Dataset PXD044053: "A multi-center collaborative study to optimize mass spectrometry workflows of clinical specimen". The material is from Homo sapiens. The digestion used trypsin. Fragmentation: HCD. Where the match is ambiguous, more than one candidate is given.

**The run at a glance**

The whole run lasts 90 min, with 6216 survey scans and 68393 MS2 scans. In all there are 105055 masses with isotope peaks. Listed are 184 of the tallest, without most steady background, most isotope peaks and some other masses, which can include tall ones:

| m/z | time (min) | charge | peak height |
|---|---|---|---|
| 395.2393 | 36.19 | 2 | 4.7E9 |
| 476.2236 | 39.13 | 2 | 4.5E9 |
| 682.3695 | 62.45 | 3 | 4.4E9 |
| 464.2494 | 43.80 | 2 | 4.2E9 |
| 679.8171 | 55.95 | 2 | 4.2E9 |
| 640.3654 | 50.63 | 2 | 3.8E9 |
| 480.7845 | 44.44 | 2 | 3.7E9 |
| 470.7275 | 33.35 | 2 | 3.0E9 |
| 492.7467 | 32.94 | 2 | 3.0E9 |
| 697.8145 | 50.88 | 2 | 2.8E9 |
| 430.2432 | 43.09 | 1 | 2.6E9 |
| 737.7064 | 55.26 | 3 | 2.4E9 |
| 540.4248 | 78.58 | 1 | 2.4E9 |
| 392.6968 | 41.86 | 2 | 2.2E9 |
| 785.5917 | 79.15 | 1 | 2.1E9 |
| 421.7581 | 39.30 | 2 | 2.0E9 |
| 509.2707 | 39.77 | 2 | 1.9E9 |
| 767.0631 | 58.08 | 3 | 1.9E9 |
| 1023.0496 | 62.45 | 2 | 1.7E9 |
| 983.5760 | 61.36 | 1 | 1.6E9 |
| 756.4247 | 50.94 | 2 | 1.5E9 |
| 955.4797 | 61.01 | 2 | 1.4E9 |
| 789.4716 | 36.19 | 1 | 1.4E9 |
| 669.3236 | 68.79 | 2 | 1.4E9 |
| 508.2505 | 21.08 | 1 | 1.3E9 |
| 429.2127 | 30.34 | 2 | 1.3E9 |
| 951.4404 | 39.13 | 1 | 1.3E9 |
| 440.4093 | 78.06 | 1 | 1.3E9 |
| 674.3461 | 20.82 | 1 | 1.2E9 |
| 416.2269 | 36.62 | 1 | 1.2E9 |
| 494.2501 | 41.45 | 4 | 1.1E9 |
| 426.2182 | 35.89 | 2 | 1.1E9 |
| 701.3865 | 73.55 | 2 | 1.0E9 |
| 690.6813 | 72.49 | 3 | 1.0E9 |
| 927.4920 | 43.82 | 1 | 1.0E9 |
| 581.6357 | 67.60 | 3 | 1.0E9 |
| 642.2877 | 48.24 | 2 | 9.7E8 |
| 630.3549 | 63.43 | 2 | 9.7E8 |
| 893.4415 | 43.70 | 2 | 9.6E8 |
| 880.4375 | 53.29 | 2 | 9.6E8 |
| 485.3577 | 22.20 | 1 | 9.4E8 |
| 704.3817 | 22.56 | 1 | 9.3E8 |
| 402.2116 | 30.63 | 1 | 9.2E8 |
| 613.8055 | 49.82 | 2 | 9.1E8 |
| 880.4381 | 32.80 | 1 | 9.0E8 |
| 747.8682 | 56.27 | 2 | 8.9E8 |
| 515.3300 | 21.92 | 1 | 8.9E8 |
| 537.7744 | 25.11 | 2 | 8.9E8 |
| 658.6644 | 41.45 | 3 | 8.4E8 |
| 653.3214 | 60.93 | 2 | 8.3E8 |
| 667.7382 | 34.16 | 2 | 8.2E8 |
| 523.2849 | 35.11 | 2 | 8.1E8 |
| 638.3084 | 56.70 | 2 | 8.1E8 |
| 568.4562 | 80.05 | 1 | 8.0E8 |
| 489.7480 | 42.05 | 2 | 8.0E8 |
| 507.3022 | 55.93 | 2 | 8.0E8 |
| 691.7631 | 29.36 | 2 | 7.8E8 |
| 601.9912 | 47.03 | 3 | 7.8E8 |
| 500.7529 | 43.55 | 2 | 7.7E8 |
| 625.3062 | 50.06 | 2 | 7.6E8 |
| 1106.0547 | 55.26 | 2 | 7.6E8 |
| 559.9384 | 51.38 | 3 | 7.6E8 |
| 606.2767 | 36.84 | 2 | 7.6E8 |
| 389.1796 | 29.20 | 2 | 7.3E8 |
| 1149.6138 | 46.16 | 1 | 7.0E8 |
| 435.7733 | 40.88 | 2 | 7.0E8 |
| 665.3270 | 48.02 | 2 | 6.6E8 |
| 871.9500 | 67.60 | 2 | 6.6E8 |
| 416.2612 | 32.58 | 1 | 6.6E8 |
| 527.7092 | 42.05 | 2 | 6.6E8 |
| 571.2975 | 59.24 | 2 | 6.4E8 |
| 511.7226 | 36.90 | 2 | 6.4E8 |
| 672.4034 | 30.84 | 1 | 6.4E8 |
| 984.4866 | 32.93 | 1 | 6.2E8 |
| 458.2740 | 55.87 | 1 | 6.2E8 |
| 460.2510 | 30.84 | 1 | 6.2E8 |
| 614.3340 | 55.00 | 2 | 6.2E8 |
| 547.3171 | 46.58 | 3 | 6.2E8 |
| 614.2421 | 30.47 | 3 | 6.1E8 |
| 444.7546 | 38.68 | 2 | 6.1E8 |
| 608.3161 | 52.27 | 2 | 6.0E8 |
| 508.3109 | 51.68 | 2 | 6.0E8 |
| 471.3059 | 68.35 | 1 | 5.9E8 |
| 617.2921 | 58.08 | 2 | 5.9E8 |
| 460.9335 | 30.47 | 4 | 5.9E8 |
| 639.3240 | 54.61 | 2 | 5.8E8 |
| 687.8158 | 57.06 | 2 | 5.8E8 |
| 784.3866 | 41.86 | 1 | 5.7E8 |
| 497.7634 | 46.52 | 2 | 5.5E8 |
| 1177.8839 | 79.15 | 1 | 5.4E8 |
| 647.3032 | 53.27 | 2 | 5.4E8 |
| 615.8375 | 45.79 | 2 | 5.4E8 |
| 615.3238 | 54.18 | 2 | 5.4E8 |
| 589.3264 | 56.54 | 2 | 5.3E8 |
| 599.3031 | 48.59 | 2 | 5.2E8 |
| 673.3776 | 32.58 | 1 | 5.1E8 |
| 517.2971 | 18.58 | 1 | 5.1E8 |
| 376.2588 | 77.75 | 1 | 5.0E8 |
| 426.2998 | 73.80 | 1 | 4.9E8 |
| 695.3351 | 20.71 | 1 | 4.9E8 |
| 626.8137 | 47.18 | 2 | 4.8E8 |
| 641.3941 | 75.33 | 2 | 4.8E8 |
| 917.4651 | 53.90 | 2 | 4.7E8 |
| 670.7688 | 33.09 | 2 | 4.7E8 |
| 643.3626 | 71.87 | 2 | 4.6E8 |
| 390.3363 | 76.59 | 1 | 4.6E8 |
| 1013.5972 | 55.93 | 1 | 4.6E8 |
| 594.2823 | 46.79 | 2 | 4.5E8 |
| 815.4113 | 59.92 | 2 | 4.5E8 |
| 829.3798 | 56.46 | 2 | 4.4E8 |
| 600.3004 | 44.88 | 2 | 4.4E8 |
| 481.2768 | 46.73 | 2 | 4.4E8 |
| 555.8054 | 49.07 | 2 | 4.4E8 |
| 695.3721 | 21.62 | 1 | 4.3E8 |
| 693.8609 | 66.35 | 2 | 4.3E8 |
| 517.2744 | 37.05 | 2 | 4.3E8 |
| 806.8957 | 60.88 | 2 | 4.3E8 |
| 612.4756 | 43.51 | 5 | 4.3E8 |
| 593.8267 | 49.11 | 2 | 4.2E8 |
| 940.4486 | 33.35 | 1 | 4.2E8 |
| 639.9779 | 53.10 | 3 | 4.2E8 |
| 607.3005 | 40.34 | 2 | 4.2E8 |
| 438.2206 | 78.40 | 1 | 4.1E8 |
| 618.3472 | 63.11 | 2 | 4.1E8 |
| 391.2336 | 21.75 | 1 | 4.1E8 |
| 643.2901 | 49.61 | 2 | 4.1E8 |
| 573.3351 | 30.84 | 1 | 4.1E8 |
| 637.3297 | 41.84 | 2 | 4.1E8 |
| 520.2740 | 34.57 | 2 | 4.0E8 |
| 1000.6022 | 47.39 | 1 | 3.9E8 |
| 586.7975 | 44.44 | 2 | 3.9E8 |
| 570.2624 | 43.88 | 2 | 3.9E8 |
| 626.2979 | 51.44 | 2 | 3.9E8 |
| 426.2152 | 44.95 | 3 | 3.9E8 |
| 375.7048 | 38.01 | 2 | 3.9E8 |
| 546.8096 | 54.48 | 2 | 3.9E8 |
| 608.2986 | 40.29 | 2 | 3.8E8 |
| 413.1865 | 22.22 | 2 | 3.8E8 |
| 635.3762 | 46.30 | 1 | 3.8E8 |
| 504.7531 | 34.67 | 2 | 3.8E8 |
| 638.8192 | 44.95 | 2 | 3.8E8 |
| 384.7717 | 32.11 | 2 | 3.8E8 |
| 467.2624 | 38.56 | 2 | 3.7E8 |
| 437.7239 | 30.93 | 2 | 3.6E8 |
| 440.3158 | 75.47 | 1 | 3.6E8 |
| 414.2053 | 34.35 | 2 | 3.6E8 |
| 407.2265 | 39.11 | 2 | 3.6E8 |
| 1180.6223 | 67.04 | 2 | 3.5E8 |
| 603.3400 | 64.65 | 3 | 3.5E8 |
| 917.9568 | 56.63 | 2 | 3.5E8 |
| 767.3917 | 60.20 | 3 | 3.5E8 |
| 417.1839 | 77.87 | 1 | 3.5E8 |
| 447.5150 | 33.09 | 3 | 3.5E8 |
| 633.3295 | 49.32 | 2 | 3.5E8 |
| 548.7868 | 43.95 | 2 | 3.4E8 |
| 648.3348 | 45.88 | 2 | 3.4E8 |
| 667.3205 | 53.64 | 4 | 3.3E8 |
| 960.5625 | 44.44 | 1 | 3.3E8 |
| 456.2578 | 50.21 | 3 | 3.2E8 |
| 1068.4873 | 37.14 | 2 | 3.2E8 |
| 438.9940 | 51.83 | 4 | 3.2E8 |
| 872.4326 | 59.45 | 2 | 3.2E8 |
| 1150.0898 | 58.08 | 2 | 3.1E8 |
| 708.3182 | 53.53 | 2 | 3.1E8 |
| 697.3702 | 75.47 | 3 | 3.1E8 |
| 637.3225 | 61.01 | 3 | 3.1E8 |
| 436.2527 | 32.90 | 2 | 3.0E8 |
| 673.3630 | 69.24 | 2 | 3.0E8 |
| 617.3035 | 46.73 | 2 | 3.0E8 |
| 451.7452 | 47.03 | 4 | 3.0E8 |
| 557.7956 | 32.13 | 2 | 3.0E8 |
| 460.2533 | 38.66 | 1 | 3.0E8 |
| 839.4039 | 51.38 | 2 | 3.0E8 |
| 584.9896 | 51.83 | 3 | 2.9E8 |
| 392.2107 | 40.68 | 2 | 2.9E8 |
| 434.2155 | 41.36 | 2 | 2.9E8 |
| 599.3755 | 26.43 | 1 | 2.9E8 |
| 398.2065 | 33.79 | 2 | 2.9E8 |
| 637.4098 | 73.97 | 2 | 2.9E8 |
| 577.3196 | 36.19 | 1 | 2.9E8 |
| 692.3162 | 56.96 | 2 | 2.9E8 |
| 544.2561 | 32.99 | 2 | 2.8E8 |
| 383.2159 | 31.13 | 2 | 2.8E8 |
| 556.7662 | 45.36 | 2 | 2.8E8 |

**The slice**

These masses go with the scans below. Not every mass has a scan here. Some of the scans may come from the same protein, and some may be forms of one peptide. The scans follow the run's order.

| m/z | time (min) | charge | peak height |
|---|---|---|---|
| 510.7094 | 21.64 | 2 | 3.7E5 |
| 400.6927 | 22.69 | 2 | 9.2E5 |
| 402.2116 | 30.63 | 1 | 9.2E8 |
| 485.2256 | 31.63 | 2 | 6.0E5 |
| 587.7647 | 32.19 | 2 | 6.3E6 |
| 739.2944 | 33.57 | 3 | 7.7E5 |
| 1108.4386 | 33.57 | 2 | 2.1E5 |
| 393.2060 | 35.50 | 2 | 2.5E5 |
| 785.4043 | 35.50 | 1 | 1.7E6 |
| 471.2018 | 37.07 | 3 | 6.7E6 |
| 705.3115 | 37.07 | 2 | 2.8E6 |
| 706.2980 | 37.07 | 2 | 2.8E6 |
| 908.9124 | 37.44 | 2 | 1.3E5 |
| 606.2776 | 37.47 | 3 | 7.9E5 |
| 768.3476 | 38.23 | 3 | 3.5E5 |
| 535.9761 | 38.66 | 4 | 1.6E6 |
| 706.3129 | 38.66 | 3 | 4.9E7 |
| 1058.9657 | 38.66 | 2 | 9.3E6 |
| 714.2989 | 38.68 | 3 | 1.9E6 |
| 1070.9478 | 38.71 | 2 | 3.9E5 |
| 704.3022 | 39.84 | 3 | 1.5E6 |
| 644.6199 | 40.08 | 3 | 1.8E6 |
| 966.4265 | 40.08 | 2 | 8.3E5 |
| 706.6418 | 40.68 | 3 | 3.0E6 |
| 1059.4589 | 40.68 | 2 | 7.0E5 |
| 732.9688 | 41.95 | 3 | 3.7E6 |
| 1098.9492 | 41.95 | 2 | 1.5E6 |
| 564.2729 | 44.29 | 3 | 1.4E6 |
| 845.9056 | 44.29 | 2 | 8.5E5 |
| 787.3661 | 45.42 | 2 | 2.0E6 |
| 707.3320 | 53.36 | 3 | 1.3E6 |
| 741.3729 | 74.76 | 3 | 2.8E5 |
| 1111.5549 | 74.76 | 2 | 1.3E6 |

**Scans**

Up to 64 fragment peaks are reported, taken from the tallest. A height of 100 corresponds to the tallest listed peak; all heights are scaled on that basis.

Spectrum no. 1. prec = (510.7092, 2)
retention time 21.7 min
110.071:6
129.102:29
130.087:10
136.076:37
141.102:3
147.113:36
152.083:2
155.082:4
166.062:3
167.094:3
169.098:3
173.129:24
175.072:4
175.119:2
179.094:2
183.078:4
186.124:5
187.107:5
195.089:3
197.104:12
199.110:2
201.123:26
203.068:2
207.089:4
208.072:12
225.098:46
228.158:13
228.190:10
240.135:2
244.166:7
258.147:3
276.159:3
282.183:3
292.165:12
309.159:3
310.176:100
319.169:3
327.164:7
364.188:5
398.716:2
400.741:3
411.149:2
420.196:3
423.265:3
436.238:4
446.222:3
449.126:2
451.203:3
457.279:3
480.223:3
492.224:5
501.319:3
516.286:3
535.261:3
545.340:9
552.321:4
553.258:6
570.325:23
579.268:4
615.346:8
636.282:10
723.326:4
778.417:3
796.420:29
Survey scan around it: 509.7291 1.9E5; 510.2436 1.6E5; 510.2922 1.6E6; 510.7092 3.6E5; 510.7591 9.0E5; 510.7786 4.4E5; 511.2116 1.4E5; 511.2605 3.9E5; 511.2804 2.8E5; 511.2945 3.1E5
Ion assignments:
- y1-H2O, 129.102
- y1-NH3, 130.087
- y1, 147.113
- a2, 155.082
- b2, 183.078
- y2-H2O, 258.147
- y2, 276.159
- y4, 492.224
- y5, 579.268
- y6, 636.282
- y7, 723.326
Potential peptides:
  (-17.03)-QADSGSSEEK	90%
Protein: Osteopontin (SPP1, P10451)

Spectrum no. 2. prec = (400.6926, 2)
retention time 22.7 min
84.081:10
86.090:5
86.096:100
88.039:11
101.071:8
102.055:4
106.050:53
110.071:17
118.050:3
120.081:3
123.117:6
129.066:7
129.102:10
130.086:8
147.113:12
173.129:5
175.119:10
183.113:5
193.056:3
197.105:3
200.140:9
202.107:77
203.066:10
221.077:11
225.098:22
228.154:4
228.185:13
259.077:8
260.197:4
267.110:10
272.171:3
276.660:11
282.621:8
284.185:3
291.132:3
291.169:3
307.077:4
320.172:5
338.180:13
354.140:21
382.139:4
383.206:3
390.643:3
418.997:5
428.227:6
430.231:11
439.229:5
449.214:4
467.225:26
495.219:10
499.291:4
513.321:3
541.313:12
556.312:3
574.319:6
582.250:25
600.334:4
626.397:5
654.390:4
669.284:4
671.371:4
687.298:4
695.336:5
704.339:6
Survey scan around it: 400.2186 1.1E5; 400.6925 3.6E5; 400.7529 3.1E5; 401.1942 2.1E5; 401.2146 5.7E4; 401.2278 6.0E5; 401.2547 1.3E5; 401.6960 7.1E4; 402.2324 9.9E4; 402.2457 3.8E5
Ion assignments:
- immonium L/I, 86.096
- y1-H2O, 88.039
- immonium E, 102.055
- y1, 106.050
- immonium H, 110.071
- a2, 173.129
- b2-H2O, 183.113
- internal SH-CO, 197.105
- y2-H2O, 203.066
- y2, 221.077
- internal SH, 225.098
- internal HE, 267.110
- b3-H2O, 320.172
- b3, 338.180
- internal SHE, 354.140
- a4, 439.229
- b4-H2O, 449.214
- b4, 467.225
- internal HELD, 495.219
- y5-H2O, 582.250
- y6-H2O, 669.284
- y6, 687.298
- b6, 695.336
Potential peptides:
  ISHELDS	98%
Protein: Osteopontin (SPP1, P10451)

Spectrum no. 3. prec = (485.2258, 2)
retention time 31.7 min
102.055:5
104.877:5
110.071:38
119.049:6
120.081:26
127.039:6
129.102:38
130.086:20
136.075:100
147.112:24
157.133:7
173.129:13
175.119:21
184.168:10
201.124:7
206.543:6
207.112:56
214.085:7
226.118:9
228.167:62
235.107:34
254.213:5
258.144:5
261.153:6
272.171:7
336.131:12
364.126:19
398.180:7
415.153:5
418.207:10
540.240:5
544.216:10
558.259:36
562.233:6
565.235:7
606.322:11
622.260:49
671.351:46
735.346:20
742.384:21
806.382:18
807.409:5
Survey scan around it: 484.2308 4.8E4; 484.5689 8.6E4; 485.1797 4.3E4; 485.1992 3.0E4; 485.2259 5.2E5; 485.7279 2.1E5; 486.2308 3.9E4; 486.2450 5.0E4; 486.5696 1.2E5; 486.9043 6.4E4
Ion assignments:
- immonium Y, 136.075
- y1, 175.119
- a2, 207.112
- b2, 235.107
- y3, 418.207
- y5-CH4SO, 558.259
- y4, 565.235
- y5, 622.260
- y6-CH4SO, 671.351
- y6, 735.346
- y7-CH4SO, 742.384
- y7, 806.382
Potential peptides:
  YALGM(+15.99)QDR	99%
Protein: Epithelial discoidin domain-containing receptor 1 (DDR1, Q08345)

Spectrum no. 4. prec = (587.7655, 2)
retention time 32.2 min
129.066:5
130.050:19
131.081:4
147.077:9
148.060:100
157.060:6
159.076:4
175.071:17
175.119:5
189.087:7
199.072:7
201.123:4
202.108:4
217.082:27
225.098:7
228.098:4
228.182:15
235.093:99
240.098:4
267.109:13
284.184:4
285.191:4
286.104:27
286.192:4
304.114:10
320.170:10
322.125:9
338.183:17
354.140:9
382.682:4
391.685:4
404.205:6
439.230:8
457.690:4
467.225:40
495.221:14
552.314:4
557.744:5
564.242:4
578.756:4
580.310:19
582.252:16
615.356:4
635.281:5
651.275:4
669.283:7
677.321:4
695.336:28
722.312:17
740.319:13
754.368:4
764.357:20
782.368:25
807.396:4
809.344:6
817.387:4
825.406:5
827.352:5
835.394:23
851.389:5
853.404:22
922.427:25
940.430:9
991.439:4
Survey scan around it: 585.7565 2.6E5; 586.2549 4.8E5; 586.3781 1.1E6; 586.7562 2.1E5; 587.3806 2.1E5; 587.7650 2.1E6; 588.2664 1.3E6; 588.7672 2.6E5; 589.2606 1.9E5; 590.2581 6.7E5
Against scan 2, this peptide measures about 374.15 Da heavier. Recurring here: scan 2's b3, b4 and b6.
Ion assignments:
- y1-H2O, 130.050
- internal SA-CO, 131.081
- internal SS-CO, 147.077
- y1, 148.060
- internal SS-H2O, 157.060
- internal SA, 159.076
- internal SS, 175.071
- b2, 201.123
- y2-H2O, 217.082
- internal SH, 225.098
- y2, 235.093
- internal HE, 267.109
- y3-H2O, 304.114
- b3-H2O, 320.170
- y3, 322.125
- b3, 338.183
- internal SHE, 354.140
- b7-H2O++, 382.682
- b7++, 391.685
- a4, 439.230
- b4, 467.225
- internal HELD, 495.221
- a5, 552.314
- p-H2O++, 578.756
- b5, 580.310
- b6-H2O, 677.321
- b6, 695.336
- a7, 754.368
- b7-H2O, 764.357
- b7, 782.368
- a8, 825.406
- b8-H2O, 835.394
- b8, 853.404
- b9-H2O, 922.427
- b9, 940.430
Potential peptides:
  ISHELDSASSE	99%
Protein: Osteopontin (SPP1, P10451)

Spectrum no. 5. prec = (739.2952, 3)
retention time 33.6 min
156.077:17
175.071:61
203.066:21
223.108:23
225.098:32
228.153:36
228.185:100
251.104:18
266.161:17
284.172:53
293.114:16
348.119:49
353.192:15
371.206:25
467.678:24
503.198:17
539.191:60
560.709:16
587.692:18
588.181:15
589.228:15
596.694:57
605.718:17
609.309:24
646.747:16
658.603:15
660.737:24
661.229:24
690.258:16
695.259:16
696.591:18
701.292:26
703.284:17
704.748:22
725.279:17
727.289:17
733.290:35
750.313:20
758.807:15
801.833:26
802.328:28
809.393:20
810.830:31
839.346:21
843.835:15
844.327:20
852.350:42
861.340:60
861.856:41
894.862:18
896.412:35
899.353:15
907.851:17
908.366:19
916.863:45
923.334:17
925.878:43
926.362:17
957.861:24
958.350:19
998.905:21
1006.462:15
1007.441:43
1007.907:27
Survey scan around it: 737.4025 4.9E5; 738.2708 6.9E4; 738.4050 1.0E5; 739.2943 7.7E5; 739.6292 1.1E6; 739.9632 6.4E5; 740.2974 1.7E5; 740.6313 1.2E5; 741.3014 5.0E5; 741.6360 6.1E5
Ion assignments:
- a2, 175.071
- b2, 203.066
- internal SY-CO, 223.108
- internal HS, 225.098
- internal SY, 251.104
- y2-H2O, 266.161
- y2, 284.172
- internal YE, 293.114
- b3-H2O, 348.119
- y3-H2O, 353.192
- y3, 371.206
- y10++, 589.228
- y5, 609.309
- y11++, 646.747
- y12++, 703.284
- p-H2O+++, 733.290
- y13-NH3++, 758.807
- y14-H2O++, 801.833
- y14-NH3++, 802.328
- y7, 809.393
- y14++, 810.830
- y15-H2O++, 852.350
- y15++, 861.340
- y8, 896.412
- y16-H2O++, 916.863
- b16++, 923.334
- y16++, 925.878
- b17-H2O++, 957.861
- b17-NH3++, 958.350
- y17-NH3++, 998.905
- y9-H2O, 1006.462
- y9-NH3, 1007.441
Potential peptides:
  DSYETSQLDDQSAETHSHK with a calcium ion in place of two protons (+37.947 Da); the site is not settled	90%
Protein: Osteopontin (SPP1, P10451)

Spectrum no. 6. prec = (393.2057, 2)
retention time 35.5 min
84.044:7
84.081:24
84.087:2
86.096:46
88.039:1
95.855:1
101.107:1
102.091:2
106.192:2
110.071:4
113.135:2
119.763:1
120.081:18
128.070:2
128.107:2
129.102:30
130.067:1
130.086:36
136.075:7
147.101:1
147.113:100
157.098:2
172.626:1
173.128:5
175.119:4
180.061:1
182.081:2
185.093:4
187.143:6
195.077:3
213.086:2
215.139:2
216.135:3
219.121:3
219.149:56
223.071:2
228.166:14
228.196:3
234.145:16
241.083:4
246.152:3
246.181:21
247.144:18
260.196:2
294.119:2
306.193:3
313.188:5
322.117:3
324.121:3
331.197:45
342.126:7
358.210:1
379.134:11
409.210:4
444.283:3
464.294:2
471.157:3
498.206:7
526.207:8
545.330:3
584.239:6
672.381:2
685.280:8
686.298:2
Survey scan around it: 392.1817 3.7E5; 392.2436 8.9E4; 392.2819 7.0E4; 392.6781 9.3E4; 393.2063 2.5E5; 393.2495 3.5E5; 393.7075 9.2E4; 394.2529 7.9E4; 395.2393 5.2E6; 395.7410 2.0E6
Ion assignments:
- a1, 84.044
- immonium K-NH3, 84.081
- immonium L/I, 86.096
- immonium K, 101.107
- y1-H2O, 129.102
- y1-NH3, 130.086
- y1, 147.113
- internal PS-CO, 157.098
- internal PS, 185.093
- internal TL-CO, 187.143
- a2, 213.086
- internal TL, 215.139
- y2-H2O, 216.135
- b2-H2O, 223.071
- y2, 234.145
- b2, 241.083
- y3-H2O, 313.188
- b3-H2O, 324.121
- y3, 331.197
- b3, 342.126
- y4, 444.283
- y5, 545.330
Potential peptides:
  (-17.03)-QETLPSK	98%
Protein: Osteopontin (SPP1, P10451)

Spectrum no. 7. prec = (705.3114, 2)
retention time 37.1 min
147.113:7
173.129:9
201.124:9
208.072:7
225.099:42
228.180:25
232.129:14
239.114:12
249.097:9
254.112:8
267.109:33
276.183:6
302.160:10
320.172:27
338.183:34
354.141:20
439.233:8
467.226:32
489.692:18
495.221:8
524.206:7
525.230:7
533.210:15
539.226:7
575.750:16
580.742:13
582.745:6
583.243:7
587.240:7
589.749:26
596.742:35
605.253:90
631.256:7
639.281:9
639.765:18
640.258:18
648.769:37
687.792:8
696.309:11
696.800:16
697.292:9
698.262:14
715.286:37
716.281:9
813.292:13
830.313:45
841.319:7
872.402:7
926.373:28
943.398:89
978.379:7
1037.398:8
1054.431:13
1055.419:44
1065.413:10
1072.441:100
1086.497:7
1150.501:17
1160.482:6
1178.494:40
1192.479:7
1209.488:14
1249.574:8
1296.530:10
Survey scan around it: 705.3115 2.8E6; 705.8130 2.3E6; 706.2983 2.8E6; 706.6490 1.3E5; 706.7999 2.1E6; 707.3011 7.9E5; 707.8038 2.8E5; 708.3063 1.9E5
Relative to scan 4, this peptide measures about 235.09 Da heavier. The peaks in common include that scan's b2, b3 and b4.
Ion assignments:
- a2, 173.129
- b2, 201.124
- internal SH, 225.099
- y2, 232.129
- internal HE-CO, 239.114
- internal HE-H2O, 249.097
- internal HE, 267.109
- b3-H2O, 320.172
- b3, 338.183
- internal SHE, 354.141
- a4, 439.233
- b4, 467.226
- internal HELD, 495.221
- b11-H2O++, 580.742
- b11++, 589.749
- y11-NH3++, 596.742
- y11++, 605.253
- b12++, 639.281
- y12-H2O++, 639.765
- y12-NH3++, 640.258
- y12++, 648.769
- p-H2O++, 696.309
- p-NH3++, 696.800
- y7-NH3, 698.262
- y7, 715.286
- y8-NH3, 813.292
- y8, 830.313
- y9-NH3, 926.373
- y9, 943.398
- y10-H2O, 1054.431
- y10-NH3, 1055.419
- y10, 1072.441
- a11, 1150.501
- b11-H2O, 1160.482
- b11, 1178.494
- y11-NH3, 1192.479
- y12, 1296.530
Potential peptides:
  ISHELDSASSEVN + a sodium ion in place of a proton (+21.982 Da) (site open)	90%
Protein: Osteopontin (SPP1, P10451)

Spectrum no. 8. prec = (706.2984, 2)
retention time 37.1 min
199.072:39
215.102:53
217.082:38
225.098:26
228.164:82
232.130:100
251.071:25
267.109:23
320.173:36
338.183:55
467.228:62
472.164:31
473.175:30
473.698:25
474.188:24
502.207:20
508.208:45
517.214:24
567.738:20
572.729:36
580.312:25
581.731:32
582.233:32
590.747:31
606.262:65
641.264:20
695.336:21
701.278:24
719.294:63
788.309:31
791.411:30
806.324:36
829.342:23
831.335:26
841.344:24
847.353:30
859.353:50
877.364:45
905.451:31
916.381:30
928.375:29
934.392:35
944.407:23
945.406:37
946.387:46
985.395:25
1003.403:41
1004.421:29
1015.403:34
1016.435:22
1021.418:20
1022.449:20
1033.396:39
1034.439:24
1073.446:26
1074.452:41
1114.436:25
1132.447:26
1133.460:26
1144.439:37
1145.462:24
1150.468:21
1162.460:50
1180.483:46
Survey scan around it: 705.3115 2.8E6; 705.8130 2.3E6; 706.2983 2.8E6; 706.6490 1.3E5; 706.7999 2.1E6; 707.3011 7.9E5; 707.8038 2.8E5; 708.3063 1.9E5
Against scan 7, the neutral mass is about 1.97 Da heavier. Shared peaks include scan 7's b3, b4 and y2. Shifted by that mass, divided by the ion's charge: scan 7's b11 to 1180.483, b11++ to 590.747.
Ion assignments:
- internal SE-H2O, 199.072
- y2-NH3, 215.102
- internal SE, 217.082
- internal SH, 225.098
- y2, 232.130
- internal HE, 267.109
- b3-H2O, 320.173
- b3, 338.183
- b4, 467.228
- b9-H2O++, 473.698
- b10-H2O++, 517.214
- b5, 580.312
- b11-H2O++, 581.731
- b11-H2O++ isotope, 582.233
- b11++, 590.747
- y6, 606.262
- b6-H2O, 701.278
- b6, 719.294
- b7-H2O, 788.309
- b7, 806.324
- b8-H2O, 859.353
- b8, 877.364
- b9-H2O, 946.387
- b11-H2O, 1162.460
- b11, 1180.483
Potential peptides:
  ISHELDSASSEVN, carrying an aluminium ion in place of three protons (+23.958 Da) at an undetermined site	90%
Protein: Osteopontin (SPP1, P10451)

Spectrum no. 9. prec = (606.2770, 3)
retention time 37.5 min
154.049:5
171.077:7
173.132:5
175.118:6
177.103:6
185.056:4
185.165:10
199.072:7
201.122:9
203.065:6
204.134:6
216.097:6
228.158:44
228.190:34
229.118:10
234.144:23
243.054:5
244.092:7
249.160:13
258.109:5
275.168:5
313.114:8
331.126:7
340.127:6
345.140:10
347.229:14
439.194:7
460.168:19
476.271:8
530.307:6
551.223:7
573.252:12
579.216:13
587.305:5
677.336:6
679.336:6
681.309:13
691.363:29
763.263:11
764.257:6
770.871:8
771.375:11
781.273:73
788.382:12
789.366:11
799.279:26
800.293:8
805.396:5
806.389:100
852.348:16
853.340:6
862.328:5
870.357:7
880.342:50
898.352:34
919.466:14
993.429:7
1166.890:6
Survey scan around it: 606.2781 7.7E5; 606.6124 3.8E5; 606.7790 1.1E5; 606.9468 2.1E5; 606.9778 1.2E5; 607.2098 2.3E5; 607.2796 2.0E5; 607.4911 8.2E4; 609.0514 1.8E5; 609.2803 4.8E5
Ion assignments:
- internal SD-H2O, 185.056
- b2-H2O, 199.072
- internal LS, 201.122
- internal SD, 203.065
- internal SQ, 216.097
- internal ID, 229.118
- y2, 234.144
- internal NE, 244.092
- internal QE, 258.109
- b3-H2O, 313.114
- b3, 331.126
- internal HSD, 340.127
- internal SQE, 345.140
- y3, 347.229
- internal HSDV, 439.194
- b4, 460.168
- y4, 476.271
- b5-H2O, 579.216
- y5-NH3, 587.305
- y12++, 679.336
- y6, 691.363
- b7-H2O, 781.273
- y7-H2O, 788.382
- y7-NH3, 789.366
- b7, 799.279
- y7, 806.389
- a8, 870.357
- b8-H2O, 880.342
- b8, 898.352
- y8, 919.466
- b9-H2O, 993.429
Potential peptides:
  ESNEHSDVIDSQELSK	99%
Protein: Osteopontin (SPP1, P10451)

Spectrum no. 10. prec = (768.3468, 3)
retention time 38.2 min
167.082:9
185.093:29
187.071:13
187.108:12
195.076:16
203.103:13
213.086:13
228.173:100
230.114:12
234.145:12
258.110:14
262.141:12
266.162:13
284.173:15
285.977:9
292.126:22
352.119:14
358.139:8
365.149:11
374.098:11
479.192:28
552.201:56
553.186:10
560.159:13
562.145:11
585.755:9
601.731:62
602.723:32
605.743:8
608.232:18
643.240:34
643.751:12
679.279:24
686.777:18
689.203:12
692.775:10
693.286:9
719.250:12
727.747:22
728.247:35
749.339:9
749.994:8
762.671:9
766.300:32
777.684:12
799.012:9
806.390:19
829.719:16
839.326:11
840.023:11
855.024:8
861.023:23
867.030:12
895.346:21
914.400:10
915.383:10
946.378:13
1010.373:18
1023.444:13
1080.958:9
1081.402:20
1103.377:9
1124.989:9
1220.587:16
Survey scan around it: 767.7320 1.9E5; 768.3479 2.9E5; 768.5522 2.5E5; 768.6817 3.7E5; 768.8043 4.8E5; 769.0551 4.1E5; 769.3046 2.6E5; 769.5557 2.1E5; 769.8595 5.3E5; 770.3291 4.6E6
Ion assignments:
- y2, 234.145
- b11++, 643.240
- b12++, 692.775
- b13++, 749.339
- p-NH3+++, 762.671
- y7, 806.390
- b16++, 914.400
- b8, 946.378
- y18++, 1023.444
- y11, 1220.587
Potential peptides:
  K(+58.01)ANDESNEHSDVIDSQELSK	40%
Protein: Osteopontin (SPP1, P10451), if the peptide is right

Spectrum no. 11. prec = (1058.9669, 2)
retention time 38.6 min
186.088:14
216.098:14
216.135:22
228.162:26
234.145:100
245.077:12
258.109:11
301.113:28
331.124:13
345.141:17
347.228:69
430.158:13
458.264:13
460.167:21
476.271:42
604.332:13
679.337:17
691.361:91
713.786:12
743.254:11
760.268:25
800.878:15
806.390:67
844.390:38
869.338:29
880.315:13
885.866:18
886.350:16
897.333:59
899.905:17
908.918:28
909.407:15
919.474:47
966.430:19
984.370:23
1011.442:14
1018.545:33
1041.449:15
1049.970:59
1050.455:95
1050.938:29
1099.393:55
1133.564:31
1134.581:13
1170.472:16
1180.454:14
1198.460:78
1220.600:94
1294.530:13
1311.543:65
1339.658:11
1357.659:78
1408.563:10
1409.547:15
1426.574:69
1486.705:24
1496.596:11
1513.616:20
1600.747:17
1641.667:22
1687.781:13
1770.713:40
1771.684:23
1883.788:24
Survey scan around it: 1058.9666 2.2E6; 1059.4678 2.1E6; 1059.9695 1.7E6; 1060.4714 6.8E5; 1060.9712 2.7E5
Relative to scan 9, this peptide measures about 300.11 Da heavier. Shared peaks include scan 9's y2, y3, y4, y6, y7, y8 and y12++. Shifted by that mass: that scan's b4 to 760.268 (b7 here), b7 to 1099.393 (b10 here), b8 to 1198.460 (b11 here).
Ion assignments:
- b2, 186.088
- internal SQ, 216.098
- y2-H2O, 216.135
- y2, 234.145
- internal DE, 245.077
- internal QE, 258.109
- b3, 301.113
- internal ESN, 331.124
- internal SQE, 345.141
- y3, 347.228
- b4, 430.158
- y4-H2O, 458.264
- internal ESNE, 460.167
- y4, 476.271
- y5, 604.332
- y12++, 679.337
- y6, 691.361
- b13++, 713.786
- b7-NH3, 743.254
- b7, 760.268
- y14++, 800.878
- y7, 806.390
- y15++, 844.390
- a8, 869.338
- b8-NH3, 880.315
- b16++, 885.866
- b8, 897.333
- y16-H2O++, 899.905
- y16++, 908.918
- y8, 919.474
- y17++, 966.430
- b9, 984.370
- y9, 1018.545
- p-H2O++, 1049.970
- p-NH3++, 1050.455
- b10, 1099.393
- y10, 1133.564
- a11, 1170.472
- b11-H2O, 1180.454
- b11, 1198.460
- y11, 1220.600
- b12-NH3, 1294.530
- b12, 1311.543
- y12-H2O, 1339.658
- y12, 1357.659
- b13-H2O, 1408.563
- b13-NH3, 1409.547
- b13, 1426.574
- y13, 1486.705
- b14-NH3, 1496.596
- b14, 1513.616
- y14, 1600.747
- b15, 1641.667
- y15, 1687.781
- b16, 1770.713
- b17, 1883.788
Potential peptides:
  ANDESNEHSDVIDSQELSK	99%
Protein: Osteopontin (SPP1, P10451)

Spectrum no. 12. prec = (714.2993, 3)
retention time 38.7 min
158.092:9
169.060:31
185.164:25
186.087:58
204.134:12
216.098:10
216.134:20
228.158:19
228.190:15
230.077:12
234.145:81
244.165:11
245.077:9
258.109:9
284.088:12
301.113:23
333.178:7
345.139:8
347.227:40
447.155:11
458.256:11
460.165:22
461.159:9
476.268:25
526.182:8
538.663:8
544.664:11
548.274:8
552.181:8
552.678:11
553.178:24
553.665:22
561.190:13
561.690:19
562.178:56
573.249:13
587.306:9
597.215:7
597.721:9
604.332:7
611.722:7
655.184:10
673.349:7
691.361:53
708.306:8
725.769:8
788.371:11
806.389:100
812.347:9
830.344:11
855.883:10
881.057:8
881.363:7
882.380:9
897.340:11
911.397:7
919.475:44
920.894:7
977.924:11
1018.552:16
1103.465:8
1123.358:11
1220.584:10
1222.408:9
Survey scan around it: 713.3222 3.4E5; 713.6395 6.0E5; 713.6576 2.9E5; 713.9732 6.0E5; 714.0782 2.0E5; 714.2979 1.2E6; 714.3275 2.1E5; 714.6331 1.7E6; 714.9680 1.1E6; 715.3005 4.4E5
Against scan 11, this peptide measures about 23.96 Da heavier. Shared peaks include scan 11's y3, y4, y5, y6, y7, y8, y9 and y11. Shifted by that mass, divided by the ion's charge: that scan's b10 to 1123.358, b11 to 1222.408, b13++ to 725.769, y16++ to 920.894.
Ion assignments:
- a2, 158.092
- b2-NH3, 169.060
- b2, 186.087
- internal SQ, 216.098
- y2-H2O, 216.134
- internal ND, 230.077
- y2, 234.145
- internal QE, 258.109
- b3-NH3, 284.088
- b3, 301.113
- internal SQE, 345.139
- y3, 347.227
- y4-H2O, 458.256
- internal DSQE, 460.165
- y4, 476.268
- b10-H2O++, 553.178
- b10-NH3++, 553.665
- b10++, 562.178
- y5-NH3, 587.306
- y5, 604.332
- b11++, 611.722
- b6, 655.184
- y6-H2O, 673.349
- y6, 691.361
- p-H2O+++, 708.306
- b13++, 725.769
- y7-H2O, 788.371
- y7, 806.389
- y8, 919.475
- y16++, 920.894
- y9, 1018.552
- b10, 1123.358
- y11, 1220.584
- b11, 1222.408
Potential peptides:
  ANDESNEHSDVIDSQELSK and an aluminium ion in place of three protons (+23.958 Da), position not fixed by the fragments	90%
Protein: Osteopontin (SPP1, P10451)

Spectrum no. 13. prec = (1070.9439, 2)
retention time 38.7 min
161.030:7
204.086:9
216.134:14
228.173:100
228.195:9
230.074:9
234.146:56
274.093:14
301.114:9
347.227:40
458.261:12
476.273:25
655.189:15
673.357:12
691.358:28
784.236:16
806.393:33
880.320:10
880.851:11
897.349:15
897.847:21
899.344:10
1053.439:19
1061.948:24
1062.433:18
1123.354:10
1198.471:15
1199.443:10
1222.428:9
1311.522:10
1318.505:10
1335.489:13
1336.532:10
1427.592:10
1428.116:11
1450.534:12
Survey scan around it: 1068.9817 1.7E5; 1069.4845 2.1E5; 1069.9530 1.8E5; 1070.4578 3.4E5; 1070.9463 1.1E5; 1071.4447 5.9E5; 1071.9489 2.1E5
Same neutral mass as scan 12, at another charge and at about the same time. Recurring here: scan 12's b6, b10, b11, y2, y3, y4, y6 and y7.
Ion assignments:
- y2-H2O, 216.134
- y2, 234.146
- b3, 301.114
- y3, 347.227
- y4-H2O, 458.261
- y4, 476.273
- b6, 655.189
- y6-H2O, 673.357
- y6, 691.358
- b7, 784.236
- y7, 806.393
- b16++, 897.847
- p-H2O++, 1061.948
- p-NH3++, 1062.433
- b10, 1123.354
- b11, 1222.428
- b12, 1335.489
- b13, 1450.534
Potential peptides:
  ANDESNEHSDVIDSQELSK with an aluminium ion in place of three protons (+23.958 Da); the site is not settled	90%
Protein: Osteopontin (SPP1, P10451)

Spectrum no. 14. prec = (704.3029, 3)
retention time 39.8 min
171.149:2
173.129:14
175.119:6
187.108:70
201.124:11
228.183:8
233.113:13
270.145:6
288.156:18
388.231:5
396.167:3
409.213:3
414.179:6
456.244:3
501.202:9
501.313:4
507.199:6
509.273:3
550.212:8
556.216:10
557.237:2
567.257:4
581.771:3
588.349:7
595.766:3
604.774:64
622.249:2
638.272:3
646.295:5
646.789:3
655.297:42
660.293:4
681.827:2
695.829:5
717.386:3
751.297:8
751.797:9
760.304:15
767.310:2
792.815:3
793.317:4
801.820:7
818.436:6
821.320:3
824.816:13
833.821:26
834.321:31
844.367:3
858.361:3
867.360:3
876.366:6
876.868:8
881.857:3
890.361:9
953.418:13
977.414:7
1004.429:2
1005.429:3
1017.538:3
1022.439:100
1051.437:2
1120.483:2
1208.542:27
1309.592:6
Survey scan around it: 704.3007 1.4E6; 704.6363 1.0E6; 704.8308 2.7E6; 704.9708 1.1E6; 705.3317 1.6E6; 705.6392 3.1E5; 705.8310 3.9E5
Ion assignments:
- y2, 233.113
- b3-H2O, 396.167
- b3, 414.179
- b5, 638.272
- b12-H2O++, 751.297
- b12-H2O++ isotope, 751.797
- b12++, 760.304
- b6, 767.310
- b13-H2O++, 824.816
- b13++, 833.821
- b13++ isotope, 834.321
- b14++, 890.361
- b8, 1051.437
Potential peptides:
  EFHSHEFHSHEDM(+15.99)LVVD	99%
Protein: Osteopontin (SPP1, P10451)

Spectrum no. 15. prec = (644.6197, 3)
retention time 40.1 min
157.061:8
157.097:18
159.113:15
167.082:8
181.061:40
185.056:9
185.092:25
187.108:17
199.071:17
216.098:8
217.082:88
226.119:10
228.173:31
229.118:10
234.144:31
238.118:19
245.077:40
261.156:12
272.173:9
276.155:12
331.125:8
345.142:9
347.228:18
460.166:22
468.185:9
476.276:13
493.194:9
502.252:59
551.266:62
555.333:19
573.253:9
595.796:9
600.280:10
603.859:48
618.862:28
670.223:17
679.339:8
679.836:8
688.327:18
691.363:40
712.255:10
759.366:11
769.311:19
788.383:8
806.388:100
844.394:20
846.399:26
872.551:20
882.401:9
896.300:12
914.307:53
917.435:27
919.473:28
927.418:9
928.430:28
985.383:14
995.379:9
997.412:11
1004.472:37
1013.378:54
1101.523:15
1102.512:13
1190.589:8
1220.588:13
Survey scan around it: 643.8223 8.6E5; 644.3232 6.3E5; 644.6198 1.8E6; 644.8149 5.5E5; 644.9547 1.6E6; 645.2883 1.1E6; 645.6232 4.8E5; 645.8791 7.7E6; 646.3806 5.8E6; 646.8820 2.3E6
Against scan 9, this peptide measures about 115.03 Da heavier. Shared peaks include scan 9's y2, y3, y4, y6, y7, y8 and y12++. Moved by the same mass: that scan's b7 to 914.307 (b8 here), b8 to 1013.378 (b9 here).
Ion assignments:
- a2, 217.082
- y2, 234.144
- b2, 245.077
- internal ESN, 331.125
- internal SQE, 345.142
- y3, 347.228
- internal ESNE, 460.166
- internal SNEH, 468.185
- y4, 476.276
- y12++, 679.339
- y12++ isotope, 679.836
- y6, 691.363
- b6, 712.255
- y7-H2O, 788.383
- y7, 806.388
- y15++, 844.394
- b8-H2O, 896.300
- b8, 914.307
- y8, 919.473
- a9, 985.383
- b9-H2O, 995.379
- b9, 1013.378
- y11, 1220.588
Potential peptides:
  DESNEHSDVIDSQELSK	99%
Protein: Osteopontin (SPP1, P10451)

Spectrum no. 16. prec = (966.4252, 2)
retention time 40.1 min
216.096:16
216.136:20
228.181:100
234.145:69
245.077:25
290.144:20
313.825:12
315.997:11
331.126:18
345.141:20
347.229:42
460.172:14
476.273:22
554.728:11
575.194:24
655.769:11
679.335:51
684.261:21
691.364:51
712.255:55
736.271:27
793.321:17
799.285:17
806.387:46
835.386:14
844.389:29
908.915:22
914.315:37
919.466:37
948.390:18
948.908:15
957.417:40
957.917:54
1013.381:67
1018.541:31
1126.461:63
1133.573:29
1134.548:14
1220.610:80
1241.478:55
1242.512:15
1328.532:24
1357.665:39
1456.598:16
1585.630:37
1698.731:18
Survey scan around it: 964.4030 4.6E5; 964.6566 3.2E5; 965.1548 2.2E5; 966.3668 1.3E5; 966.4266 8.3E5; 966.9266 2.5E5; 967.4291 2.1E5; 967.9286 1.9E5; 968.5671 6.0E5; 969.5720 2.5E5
The same neutral mass as scan 15, at another charge and at about the same time. The peaks in common include that scan's y3, y4, y6, y7, y8, y11, y12++ and y15++.
Ion assignments:
- y2-H2O, 216.136
- y2, 234.145
- b2, 245.077
- internal ESN, 331.126
- internal SQE, 345.141
- y3, 347.229
- y4, 476.273
- b10-H2O++, 554.728
- b5, 575.194
- b12-H2O++, 655.769
- y12++, 679.335
- a6, 684.261
- y6, 691.364
- b6, 712.255
- b14++, 793.321
- b7, 799.285
- y7, 806.387
- y15-H2O++, 835.386
- y15++, 844.389
- y16++, 908.915
- b8, 914.315
- y8, 919.466
- p-H2O++, 957.417
- p-NH3++, 957.917
- b9, 1013.381
- y9, 1018.541
- b10, 1126.461
- y10, 1133.573
- y11, 1220.610
- b11, 1241.478
- b12, 1328.532
- y12, 1357.665
- b13, 1456.598
- b14, 1585.630
- b15, 1698.731
Potential peptides:
  DESNEHSDVIDSQELSK	99%
Protein: Osteopontin (SPP1, P10451)

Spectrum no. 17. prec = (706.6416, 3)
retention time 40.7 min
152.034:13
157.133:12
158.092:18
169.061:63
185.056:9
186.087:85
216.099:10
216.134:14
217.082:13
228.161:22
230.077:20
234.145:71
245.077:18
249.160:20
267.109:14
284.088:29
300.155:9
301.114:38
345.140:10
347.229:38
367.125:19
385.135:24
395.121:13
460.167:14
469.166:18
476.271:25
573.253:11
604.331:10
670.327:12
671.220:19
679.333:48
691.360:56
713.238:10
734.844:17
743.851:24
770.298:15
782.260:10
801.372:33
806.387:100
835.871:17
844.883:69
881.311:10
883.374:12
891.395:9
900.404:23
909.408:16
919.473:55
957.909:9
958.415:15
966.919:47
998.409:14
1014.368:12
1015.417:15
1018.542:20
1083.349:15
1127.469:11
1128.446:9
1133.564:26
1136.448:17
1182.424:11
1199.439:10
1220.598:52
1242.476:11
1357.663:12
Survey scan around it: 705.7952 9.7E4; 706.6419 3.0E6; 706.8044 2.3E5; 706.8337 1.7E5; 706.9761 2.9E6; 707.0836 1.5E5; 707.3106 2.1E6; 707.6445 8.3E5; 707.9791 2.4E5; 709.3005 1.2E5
Against scan 11, this peptide measures about 0.98 Da heavier. Recurring here: that scan's y6, y7, y8, y9, y10, y11, y12 and y12++. Shifted by that mass, divided by the ion's charge: that scan's b11 to 1199.439, y14++ to 801.372, y15++ to 844.883, y16++ to 909.408, y17++ to 966.919.
Ion assignments:
- a2, 158.092
- b2-NH3, 169.061
- b2, 186.087
- internal SQ, 216.099
- y2-H2O, 216.134
- internal ES, 217.082
- internal ND, 230.077
- y2, 234.145
- internal DE, 245.077
- internal EH, 267.109
- b3-NH3, 284.088
- b3, 301.114
- internal SQE, 345.140
- y3, 347.229
- internal DSQE, 460.167
- internal SN(+0.98)EH, 469.166
- y4, 476.271
- y5, 604.331
- y12-H2O++, 670.327
- y12++, 679.333
- y6, 691.360
- y13-H2O++, 734.844
- y13++, 743.851
- y14++, 801.372
- y7, 806.387
- y15-H2O++, 835.871
- y15++, 844.883
- y16-H2O++, 900.404
- y16++, 909.408
- y8, 919.473
- y17-H2O++, 957.909
- y17-H2O++ isotope, 958.415
- y17++, 966.919
- y9, 1018.542
- b10-NH3, 1083.349
- y10, 1133.564
- b11-NH3, 1182.424
- b11, 1199.439
- y11, 1220.598
- y12, 1357.663
Potential peptides:
  ANDESN(+0.98)EHSDVIDSQELSK	98%
Protein: Osteopontin (SPP1, P10451)

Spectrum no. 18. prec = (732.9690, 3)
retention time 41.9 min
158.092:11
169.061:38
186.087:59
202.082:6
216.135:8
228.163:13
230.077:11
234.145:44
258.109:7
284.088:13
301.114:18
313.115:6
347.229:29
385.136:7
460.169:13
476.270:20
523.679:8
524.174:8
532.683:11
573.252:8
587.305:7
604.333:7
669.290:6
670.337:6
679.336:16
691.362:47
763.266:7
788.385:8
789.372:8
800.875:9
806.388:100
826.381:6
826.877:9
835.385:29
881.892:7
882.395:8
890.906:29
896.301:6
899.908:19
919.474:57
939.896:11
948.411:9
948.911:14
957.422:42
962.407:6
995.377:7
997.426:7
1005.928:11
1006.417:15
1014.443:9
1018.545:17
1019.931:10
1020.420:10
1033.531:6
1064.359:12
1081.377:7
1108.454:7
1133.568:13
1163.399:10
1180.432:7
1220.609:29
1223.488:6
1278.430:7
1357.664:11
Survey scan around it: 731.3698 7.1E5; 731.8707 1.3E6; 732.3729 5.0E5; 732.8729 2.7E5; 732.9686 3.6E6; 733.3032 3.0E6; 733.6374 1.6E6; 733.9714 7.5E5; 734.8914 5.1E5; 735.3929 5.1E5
Compared with scan 11, the neutral mass is about 79.97 Da heavier. The peaks in common include that scan's y7, y8, y9, y10, y11, y12, y12++ and y14++. Shifted by that mass, divided by the ion's charge: scan 11's b11 to 1278.430, y16++ to 948.911, y17++ to 1006.417.
Ion assignments:
- a2, 158.092
- b2-NH3, 169.061
- b2, 186.087
- internal ND-CO, 202.082
- y2-H2O, 216.135
- internal ND, 230.077
- y2, 234.145
- internal QE, 258.109
- b3-NH3, 284.088
- b3, 301.114
- y3, 347.229
- internal DSQE, 460.169
- y4, 476.270
- y5-NH3, 587.305
- y5, 604.333
- y12-H2O++, 670.337
- y12++, 679.336
- y6, 691.362
- y7-H2O, 788.385
- y7-NH3, 789.372
- y14++, 800.875
- y7, 806.388
- y15-H3PO4++, 835.385
- y16-H3PO4++, 899.908
- y8, 919.474
- y16-H2O++, 939.896
- y16++, 948.911
- y17-H3PO4++, 957.422
- y17++, 1006.417
- y18-H3PO4++, 1014.443
- y9, 1018.545
- b10-H3PO4, 1081.377
- y10, 1133.568
- y11, 1220.609
- b11, 1278.430
- y12, 1357.664
Potential peptides:
  ANDES(+79.97)NEHSDVIDSQELSK	98%
Protein: Osteopontin (SPP1, P10451)

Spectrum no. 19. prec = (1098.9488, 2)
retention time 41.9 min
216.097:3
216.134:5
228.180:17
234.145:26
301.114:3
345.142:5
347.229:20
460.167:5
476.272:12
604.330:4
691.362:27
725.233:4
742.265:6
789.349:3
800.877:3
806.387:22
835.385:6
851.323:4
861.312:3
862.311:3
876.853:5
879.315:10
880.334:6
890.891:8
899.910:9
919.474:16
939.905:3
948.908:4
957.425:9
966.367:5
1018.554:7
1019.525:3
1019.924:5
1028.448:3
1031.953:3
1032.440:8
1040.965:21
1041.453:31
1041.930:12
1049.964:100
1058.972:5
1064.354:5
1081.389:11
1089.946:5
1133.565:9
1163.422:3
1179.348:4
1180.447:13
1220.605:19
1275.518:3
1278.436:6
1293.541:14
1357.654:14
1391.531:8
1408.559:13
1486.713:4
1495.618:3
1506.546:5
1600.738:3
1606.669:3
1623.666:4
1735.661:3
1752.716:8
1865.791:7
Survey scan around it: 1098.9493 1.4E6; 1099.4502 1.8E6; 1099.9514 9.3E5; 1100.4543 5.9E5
The same neutral mass as scan 18, in a different charge state and at about the same time. The peaks in common include scan 18's y7, y8, y9, y10, y11, y12, y14++ and y16++.
Ion assignments:
- internal SQ, 216.097
- y2-H2O, 216.134
- y2, 234.145
- b3, 301.114
- internal SQE, 345.142
- y3, 347.229
- internal DSQE, 460.167
- y4, 476.272
- y5, 604.330
- y6, 691.362
- b7-H3PO4, 742.265
- y7-NH3, 789.349
- y14++, 800.877
- y7, 806.387
- y15-H3PO4++, 835.385
- b15++, 861.312
- b16-H3PO4++, 876.853
- b8-H3PO4, 879.315
- y16-H3PO4++, 899.910
- y8, 919.474
- y16-H2O++, 939.905
- y16++, 948.908
- y17-H3PO4++, 957.425
- b9-H3PO4, 966.367
- y9, 1018.554
- p-H3PO4++, 1049.964
- b10-H3PO4, 1081.389
- p-H2O++, 1089.946
- y10, 1133.565
- b10, 1179.348
- b11-H3PO4, 1180.447
- y11, 1220.605
- b11, 1278.436
- b12-H3PO4, 1293.541
- y12, 1357.654
- b12, 1391.531
- b13-H3PO4, 1408.559
- y13, 1486.713
- b14-H3PO4, 1495.618
- b13, 1506.546
- y14, 1600.738
- b15-H3PO4, 1623.666
- b16-H3PO4, 1752.716
- b17-H3PO4, 1865.791
Potential peptides:
  ANDES(+79.97)NEHSDVIDSQELSK	99%
Protein: Osteopontin (SPP1, P10451)

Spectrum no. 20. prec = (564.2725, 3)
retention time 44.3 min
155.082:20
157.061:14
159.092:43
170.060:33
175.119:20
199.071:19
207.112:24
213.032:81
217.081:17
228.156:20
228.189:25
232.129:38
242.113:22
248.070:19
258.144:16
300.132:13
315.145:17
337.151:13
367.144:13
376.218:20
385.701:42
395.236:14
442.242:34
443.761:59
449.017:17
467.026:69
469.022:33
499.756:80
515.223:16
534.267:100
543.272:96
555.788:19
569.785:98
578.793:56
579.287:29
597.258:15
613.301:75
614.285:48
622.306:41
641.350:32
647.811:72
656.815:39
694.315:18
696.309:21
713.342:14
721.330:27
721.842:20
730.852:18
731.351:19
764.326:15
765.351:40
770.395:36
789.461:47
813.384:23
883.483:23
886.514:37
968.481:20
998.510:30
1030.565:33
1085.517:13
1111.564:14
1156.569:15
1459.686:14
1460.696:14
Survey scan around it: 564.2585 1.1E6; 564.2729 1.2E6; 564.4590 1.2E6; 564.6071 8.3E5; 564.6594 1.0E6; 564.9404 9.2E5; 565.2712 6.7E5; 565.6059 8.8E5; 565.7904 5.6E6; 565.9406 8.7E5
Against scan 8, the neutral mass is about 279.21 Da heavier. The peaks in common include scan 8's y2. Shifted by that mass: scan 8's b6 to 998.510 (b8 here), b8 to 1156.569 (b10 here), b11 to 1459.686 (b13 here).
Ion assignments:
- internal SE-H2O, 199.071
- internal SE, 217.081
- y2, 232.129
- b6++, 385.701
- b7++, 442.242
- b8++, 499.756
- b9-H2O++, 534.267
- b9++, 543.272
- b10-H2O++, 569.785
- b10++, 578.793
- b11-H2O++, 613.301
- b11++, 622.306
- b5, 641.350
- b12-H2O++, 656.815
- y13++, 694.315
- b13-H2O++, 721.330
- b13-NH3++, 721.842
- b6, 770.395
- b7, 883.483
- b8, 998.510
- b10, 1156.569
- b13, 1459.686
- b13 isotope, 1460.696
Potential peptides:
  FRISHELDSASSEVN	99%
Protein: Osteopontin (SPP1, P10451)

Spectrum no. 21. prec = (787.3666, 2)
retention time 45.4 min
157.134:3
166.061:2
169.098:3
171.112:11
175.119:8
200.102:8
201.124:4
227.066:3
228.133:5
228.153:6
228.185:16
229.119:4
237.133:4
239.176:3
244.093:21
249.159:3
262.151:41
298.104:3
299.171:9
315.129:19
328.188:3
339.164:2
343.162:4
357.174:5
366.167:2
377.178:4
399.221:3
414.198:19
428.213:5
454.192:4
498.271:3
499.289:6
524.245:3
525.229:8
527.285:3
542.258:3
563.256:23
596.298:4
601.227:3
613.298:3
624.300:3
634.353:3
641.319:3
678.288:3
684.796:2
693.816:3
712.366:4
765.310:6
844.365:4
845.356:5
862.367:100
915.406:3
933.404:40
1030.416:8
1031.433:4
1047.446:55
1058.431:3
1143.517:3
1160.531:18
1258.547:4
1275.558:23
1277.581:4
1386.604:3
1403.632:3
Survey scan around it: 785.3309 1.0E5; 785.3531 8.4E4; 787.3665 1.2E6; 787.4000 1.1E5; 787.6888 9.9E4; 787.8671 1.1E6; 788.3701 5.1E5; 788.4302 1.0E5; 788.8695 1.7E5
Ion assignments:
- internal AP, 169.098
- b2, 171.112
- y1, 175.119
- internal AQ, 200.102
- internal DL-CO, 201.124
- internal LN, 228.133
- internal DL, 229.119
- internal QD, 244.093
- y2, 262.151
- b3, 299.171
- internal AQD, 315.129
- internal DLN, 343.162
- internal QDL, 357.174
- y3, 377.178
- b4, 414.198
- internal AQDL, 428.213
- a5, 499.289
- b5, 527.285
- y4, 563.256
- internal PSDWD, 601.227
- b6-NH3, 624.300
- b6, 641.319
- y5, 678.288
- b7, 712.366
- y6, 765.310
- y7-H2O, 844.365
- y7, 862.367
- y8, 933.404
- y9-NH3, 1030.416
- y9, 1047.446
- y10, 1160.531
- y11, 1275.558
Potential peptides:
  VAQDLNAPSDWDSR	99%
Protein: Osteopontin (SPP1, P10451)

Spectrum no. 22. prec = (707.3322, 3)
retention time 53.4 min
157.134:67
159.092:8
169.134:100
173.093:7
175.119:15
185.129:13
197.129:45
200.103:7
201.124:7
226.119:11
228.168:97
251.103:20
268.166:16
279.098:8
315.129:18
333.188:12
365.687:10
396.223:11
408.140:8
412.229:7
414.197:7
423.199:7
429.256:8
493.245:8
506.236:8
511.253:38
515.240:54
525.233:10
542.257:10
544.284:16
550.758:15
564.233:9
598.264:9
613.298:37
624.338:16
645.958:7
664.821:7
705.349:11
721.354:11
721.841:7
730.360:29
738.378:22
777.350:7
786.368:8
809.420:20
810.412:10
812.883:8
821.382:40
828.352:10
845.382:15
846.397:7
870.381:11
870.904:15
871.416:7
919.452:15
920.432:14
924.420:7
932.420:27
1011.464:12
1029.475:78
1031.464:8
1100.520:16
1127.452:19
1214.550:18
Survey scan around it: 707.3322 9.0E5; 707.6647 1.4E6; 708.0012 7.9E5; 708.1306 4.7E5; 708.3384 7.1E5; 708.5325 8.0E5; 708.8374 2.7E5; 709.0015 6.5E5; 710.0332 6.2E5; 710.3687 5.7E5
Ion assignments:
- a2, 157.134
- immonium W, 159.092
- internal PV-CO, 169.134
- b2, 185.129
- internal PV, 197.129
- internal AQ, 200.103
- internal PVA, 268.166
- internal AQD, 315.129
- y6-H3PO4++, 365.687
- internal PVAQ, 396.223
- y7-H3PO4++, 423.199
- y4-H3PO4, 429.256
- internal PVAQD, 511.253
- y9-H3PO4++, 515.240
- y5-H3PO4, 544.284
- y10-H3PO4++, 550.758
- y9++, 564.233
- internal PVAQDL, 624.338
- y17+++, 645.958
- y13-H3PO4++, 721.841
- y6-H3PO4, 730.360
- y15-H3PO4++, 821.382
- y6, 828.352
- y7-H3PO4, 845.382
- y15++, 870.381
- y16-H3PO4++, 870.904
- y17-H3PO4++, 919.452
- y8-H3PO4, 932.420
- y9-H3PO4, 1029.475
- y10-H3PO4, 1100.520
- y9, 1127.452
- y11-H3PO4, 1214.550
Potential peptides:
  AIPVAQDLNAPSDWDS(+79.97)RGK	95%
Protein: Osteopontin (SPP1, P10451)

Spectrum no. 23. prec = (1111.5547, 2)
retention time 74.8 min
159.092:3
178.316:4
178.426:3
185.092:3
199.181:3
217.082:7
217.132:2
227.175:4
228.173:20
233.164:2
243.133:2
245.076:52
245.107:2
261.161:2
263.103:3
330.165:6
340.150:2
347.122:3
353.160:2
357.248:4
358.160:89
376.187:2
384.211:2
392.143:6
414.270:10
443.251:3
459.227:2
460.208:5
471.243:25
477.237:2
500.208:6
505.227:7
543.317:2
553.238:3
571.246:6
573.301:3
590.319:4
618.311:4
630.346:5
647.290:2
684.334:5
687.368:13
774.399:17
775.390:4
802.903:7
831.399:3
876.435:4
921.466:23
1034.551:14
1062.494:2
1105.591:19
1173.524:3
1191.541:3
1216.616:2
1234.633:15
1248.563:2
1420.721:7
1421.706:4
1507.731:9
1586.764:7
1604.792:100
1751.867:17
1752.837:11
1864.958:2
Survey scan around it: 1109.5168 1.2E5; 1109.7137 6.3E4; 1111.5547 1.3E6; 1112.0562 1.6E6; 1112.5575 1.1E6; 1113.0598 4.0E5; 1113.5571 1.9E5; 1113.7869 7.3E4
Ion assignments:
- immonium W, 159.092
- internal PS, 185.092
- internal LL-CO, 199.181
- a2, 217.082
- internal LL, 227.175
- internal LF-CO, 233.164
- internal EL, 243.133
- b2, 245.076
- internal LF, 261.161
- a3, 330.165
- b3-H2O, 340.150
- y3, 357.248
- b3, 358.160
- y4, 414.270
- a4, 443.251
- b4, 471.243
- y5, 543.317
- a5, 590.319
- b5, 618.311
- y6, 630.346
- internal PSWEAL, 684.334
- y7, 687.368
- y8, 774.399
- y15++, 802.903
- y16++, 876.435
- y9, 921.466
- y10, 1034.551
- y11, 1105.591
- y12-H2O, 1216.616
- y12, 1234.633
- y13, 1420.721
- y14, 1507.731
- y15, 1604.792
- y16, 1751.867
- y17, 1864.958
Potential peptides:
  DELLFPSWEALFSGSEGPLK	99%
Protein: Collagen alpha-1(XVIII) chain (COL18A1, P39060)

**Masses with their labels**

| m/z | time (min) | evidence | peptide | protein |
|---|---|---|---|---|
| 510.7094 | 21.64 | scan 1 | (-17.03)-QADSGSSEEK | SPP1 |
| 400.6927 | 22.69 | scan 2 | ISHELDS | SPP1 |
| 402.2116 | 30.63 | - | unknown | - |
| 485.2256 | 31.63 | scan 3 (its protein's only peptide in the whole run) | YALGM(+15.99)QDR | DDR1 (rests on one peptide) |
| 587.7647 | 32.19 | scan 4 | ISHELDSASSE | SPP1 |
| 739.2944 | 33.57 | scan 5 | DSYETSQLDDQSAETHSHK and a calcium ion in place of two protons (+37.947 Da), position not fixed by the fragments | SPP1 |
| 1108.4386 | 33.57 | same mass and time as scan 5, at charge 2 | DSYETSQLDDQSAETHSHK + a calcium ion in place of two protons (+37.947 Da) (site open) | SPP1 |
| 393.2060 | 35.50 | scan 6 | (-17.03)-QETLPSK | SPP1 |
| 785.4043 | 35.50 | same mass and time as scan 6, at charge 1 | (-17.03)-QETLPSK | SPP1 |
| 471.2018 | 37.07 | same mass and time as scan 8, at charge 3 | ISHELDSASSEVN, carrying an aluminium ion in place of three protons (+23.958 Da) at an undetermined site | SPP1 |
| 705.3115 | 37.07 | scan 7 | ISHELDSASSEVN and a sodium ion in place of a proton (+21.982 Da), position not fixed by the fragments | SPP1 |
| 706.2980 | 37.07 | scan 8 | ISHELDSASSEVN with an aluminium ion in place of three protons (+23.958 Da); the site is not settled | SPP1 |
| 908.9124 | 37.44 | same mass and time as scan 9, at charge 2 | ESNEHSDVIDSQELSK | SPP1 |
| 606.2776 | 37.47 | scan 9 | ESNEHSDVIDSQELSK | SPP1 |
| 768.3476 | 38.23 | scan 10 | K(+58.01)ANDESNEHSDVIDSQELSK (only a guess) | SPP1, if the peptide is right |
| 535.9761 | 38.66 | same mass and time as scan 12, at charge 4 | ANDESNEHSDVIDSQELSK + an aluminium ion in place of three protons (+23.958 Da) (site open) | SPP1 |
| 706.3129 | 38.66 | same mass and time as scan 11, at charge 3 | ANDESNEHSDVIDSQELSK | SPP1 |
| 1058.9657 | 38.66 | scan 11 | ANDESNEHSDVIDSQELSK | SPP1 |
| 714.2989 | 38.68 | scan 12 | ANDESNEHSDVIDSQELSK with an aluminium ion in place of three protons (+23.958 Da); the site is not settled | SPP1 |
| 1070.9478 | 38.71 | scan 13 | ANDESNEHSDVIDSQELSK and an aluminium ion in place of three protons (+23.958 Da), position not fixed by the fragments | SPP1 |
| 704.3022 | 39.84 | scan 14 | EFHSHEFHSHEDM(+15.99)LVVD | SPP1 |
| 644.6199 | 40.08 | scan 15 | DESNEHSDVIDSQELSK | SPP1 |
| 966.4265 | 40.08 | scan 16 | DESNEHSDVIDSQELSK | SPP1 |
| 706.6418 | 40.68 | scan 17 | ANDESN(+0.98)EHSDVIDSQELSK | SPP1 |
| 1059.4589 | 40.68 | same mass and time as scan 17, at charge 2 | ANDESN(+0.98)EHSDVIDSQELSK | SPP1 |
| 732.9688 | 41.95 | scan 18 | ANDES(+79.97)NEHSDVIDSQELSK | SPP1 |
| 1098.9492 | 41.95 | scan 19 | ANDES(+79.97)NEHSDVIDSQELSK | SPP1 |
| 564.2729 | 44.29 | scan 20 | FRISHELDSASSEVN | SPP1 |
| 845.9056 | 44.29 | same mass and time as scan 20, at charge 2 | FRISHELDSASSEVN | SPP1 |
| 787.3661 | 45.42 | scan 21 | VAQDLNAPSDWDSR | SPP1 |
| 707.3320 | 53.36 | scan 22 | AIPVAQDLNAPSDWDS(+79.97)RGK | SPP1 |
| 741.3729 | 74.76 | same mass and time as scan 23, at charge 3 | DELLFPSWEALFSGSEGPLK | COL18A1 |
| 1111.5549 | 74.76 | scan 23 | DELLFPSWEALFSGSEGPLK | COL18A1 |

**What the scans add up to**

- Scans 1, 2, 4, 5, 6, 7, 8, 9, 11, 12, 13, 14, 15, 16, 17, 18, 19, 20, 21 and 22: 13 peptides of Osteopontin (SPP1, P10451). These scans cover residues 21-30, 71-77, 204-241, 250-268, 272-288 and 300-314 of its 314 residues. Scan 10 may belong here too.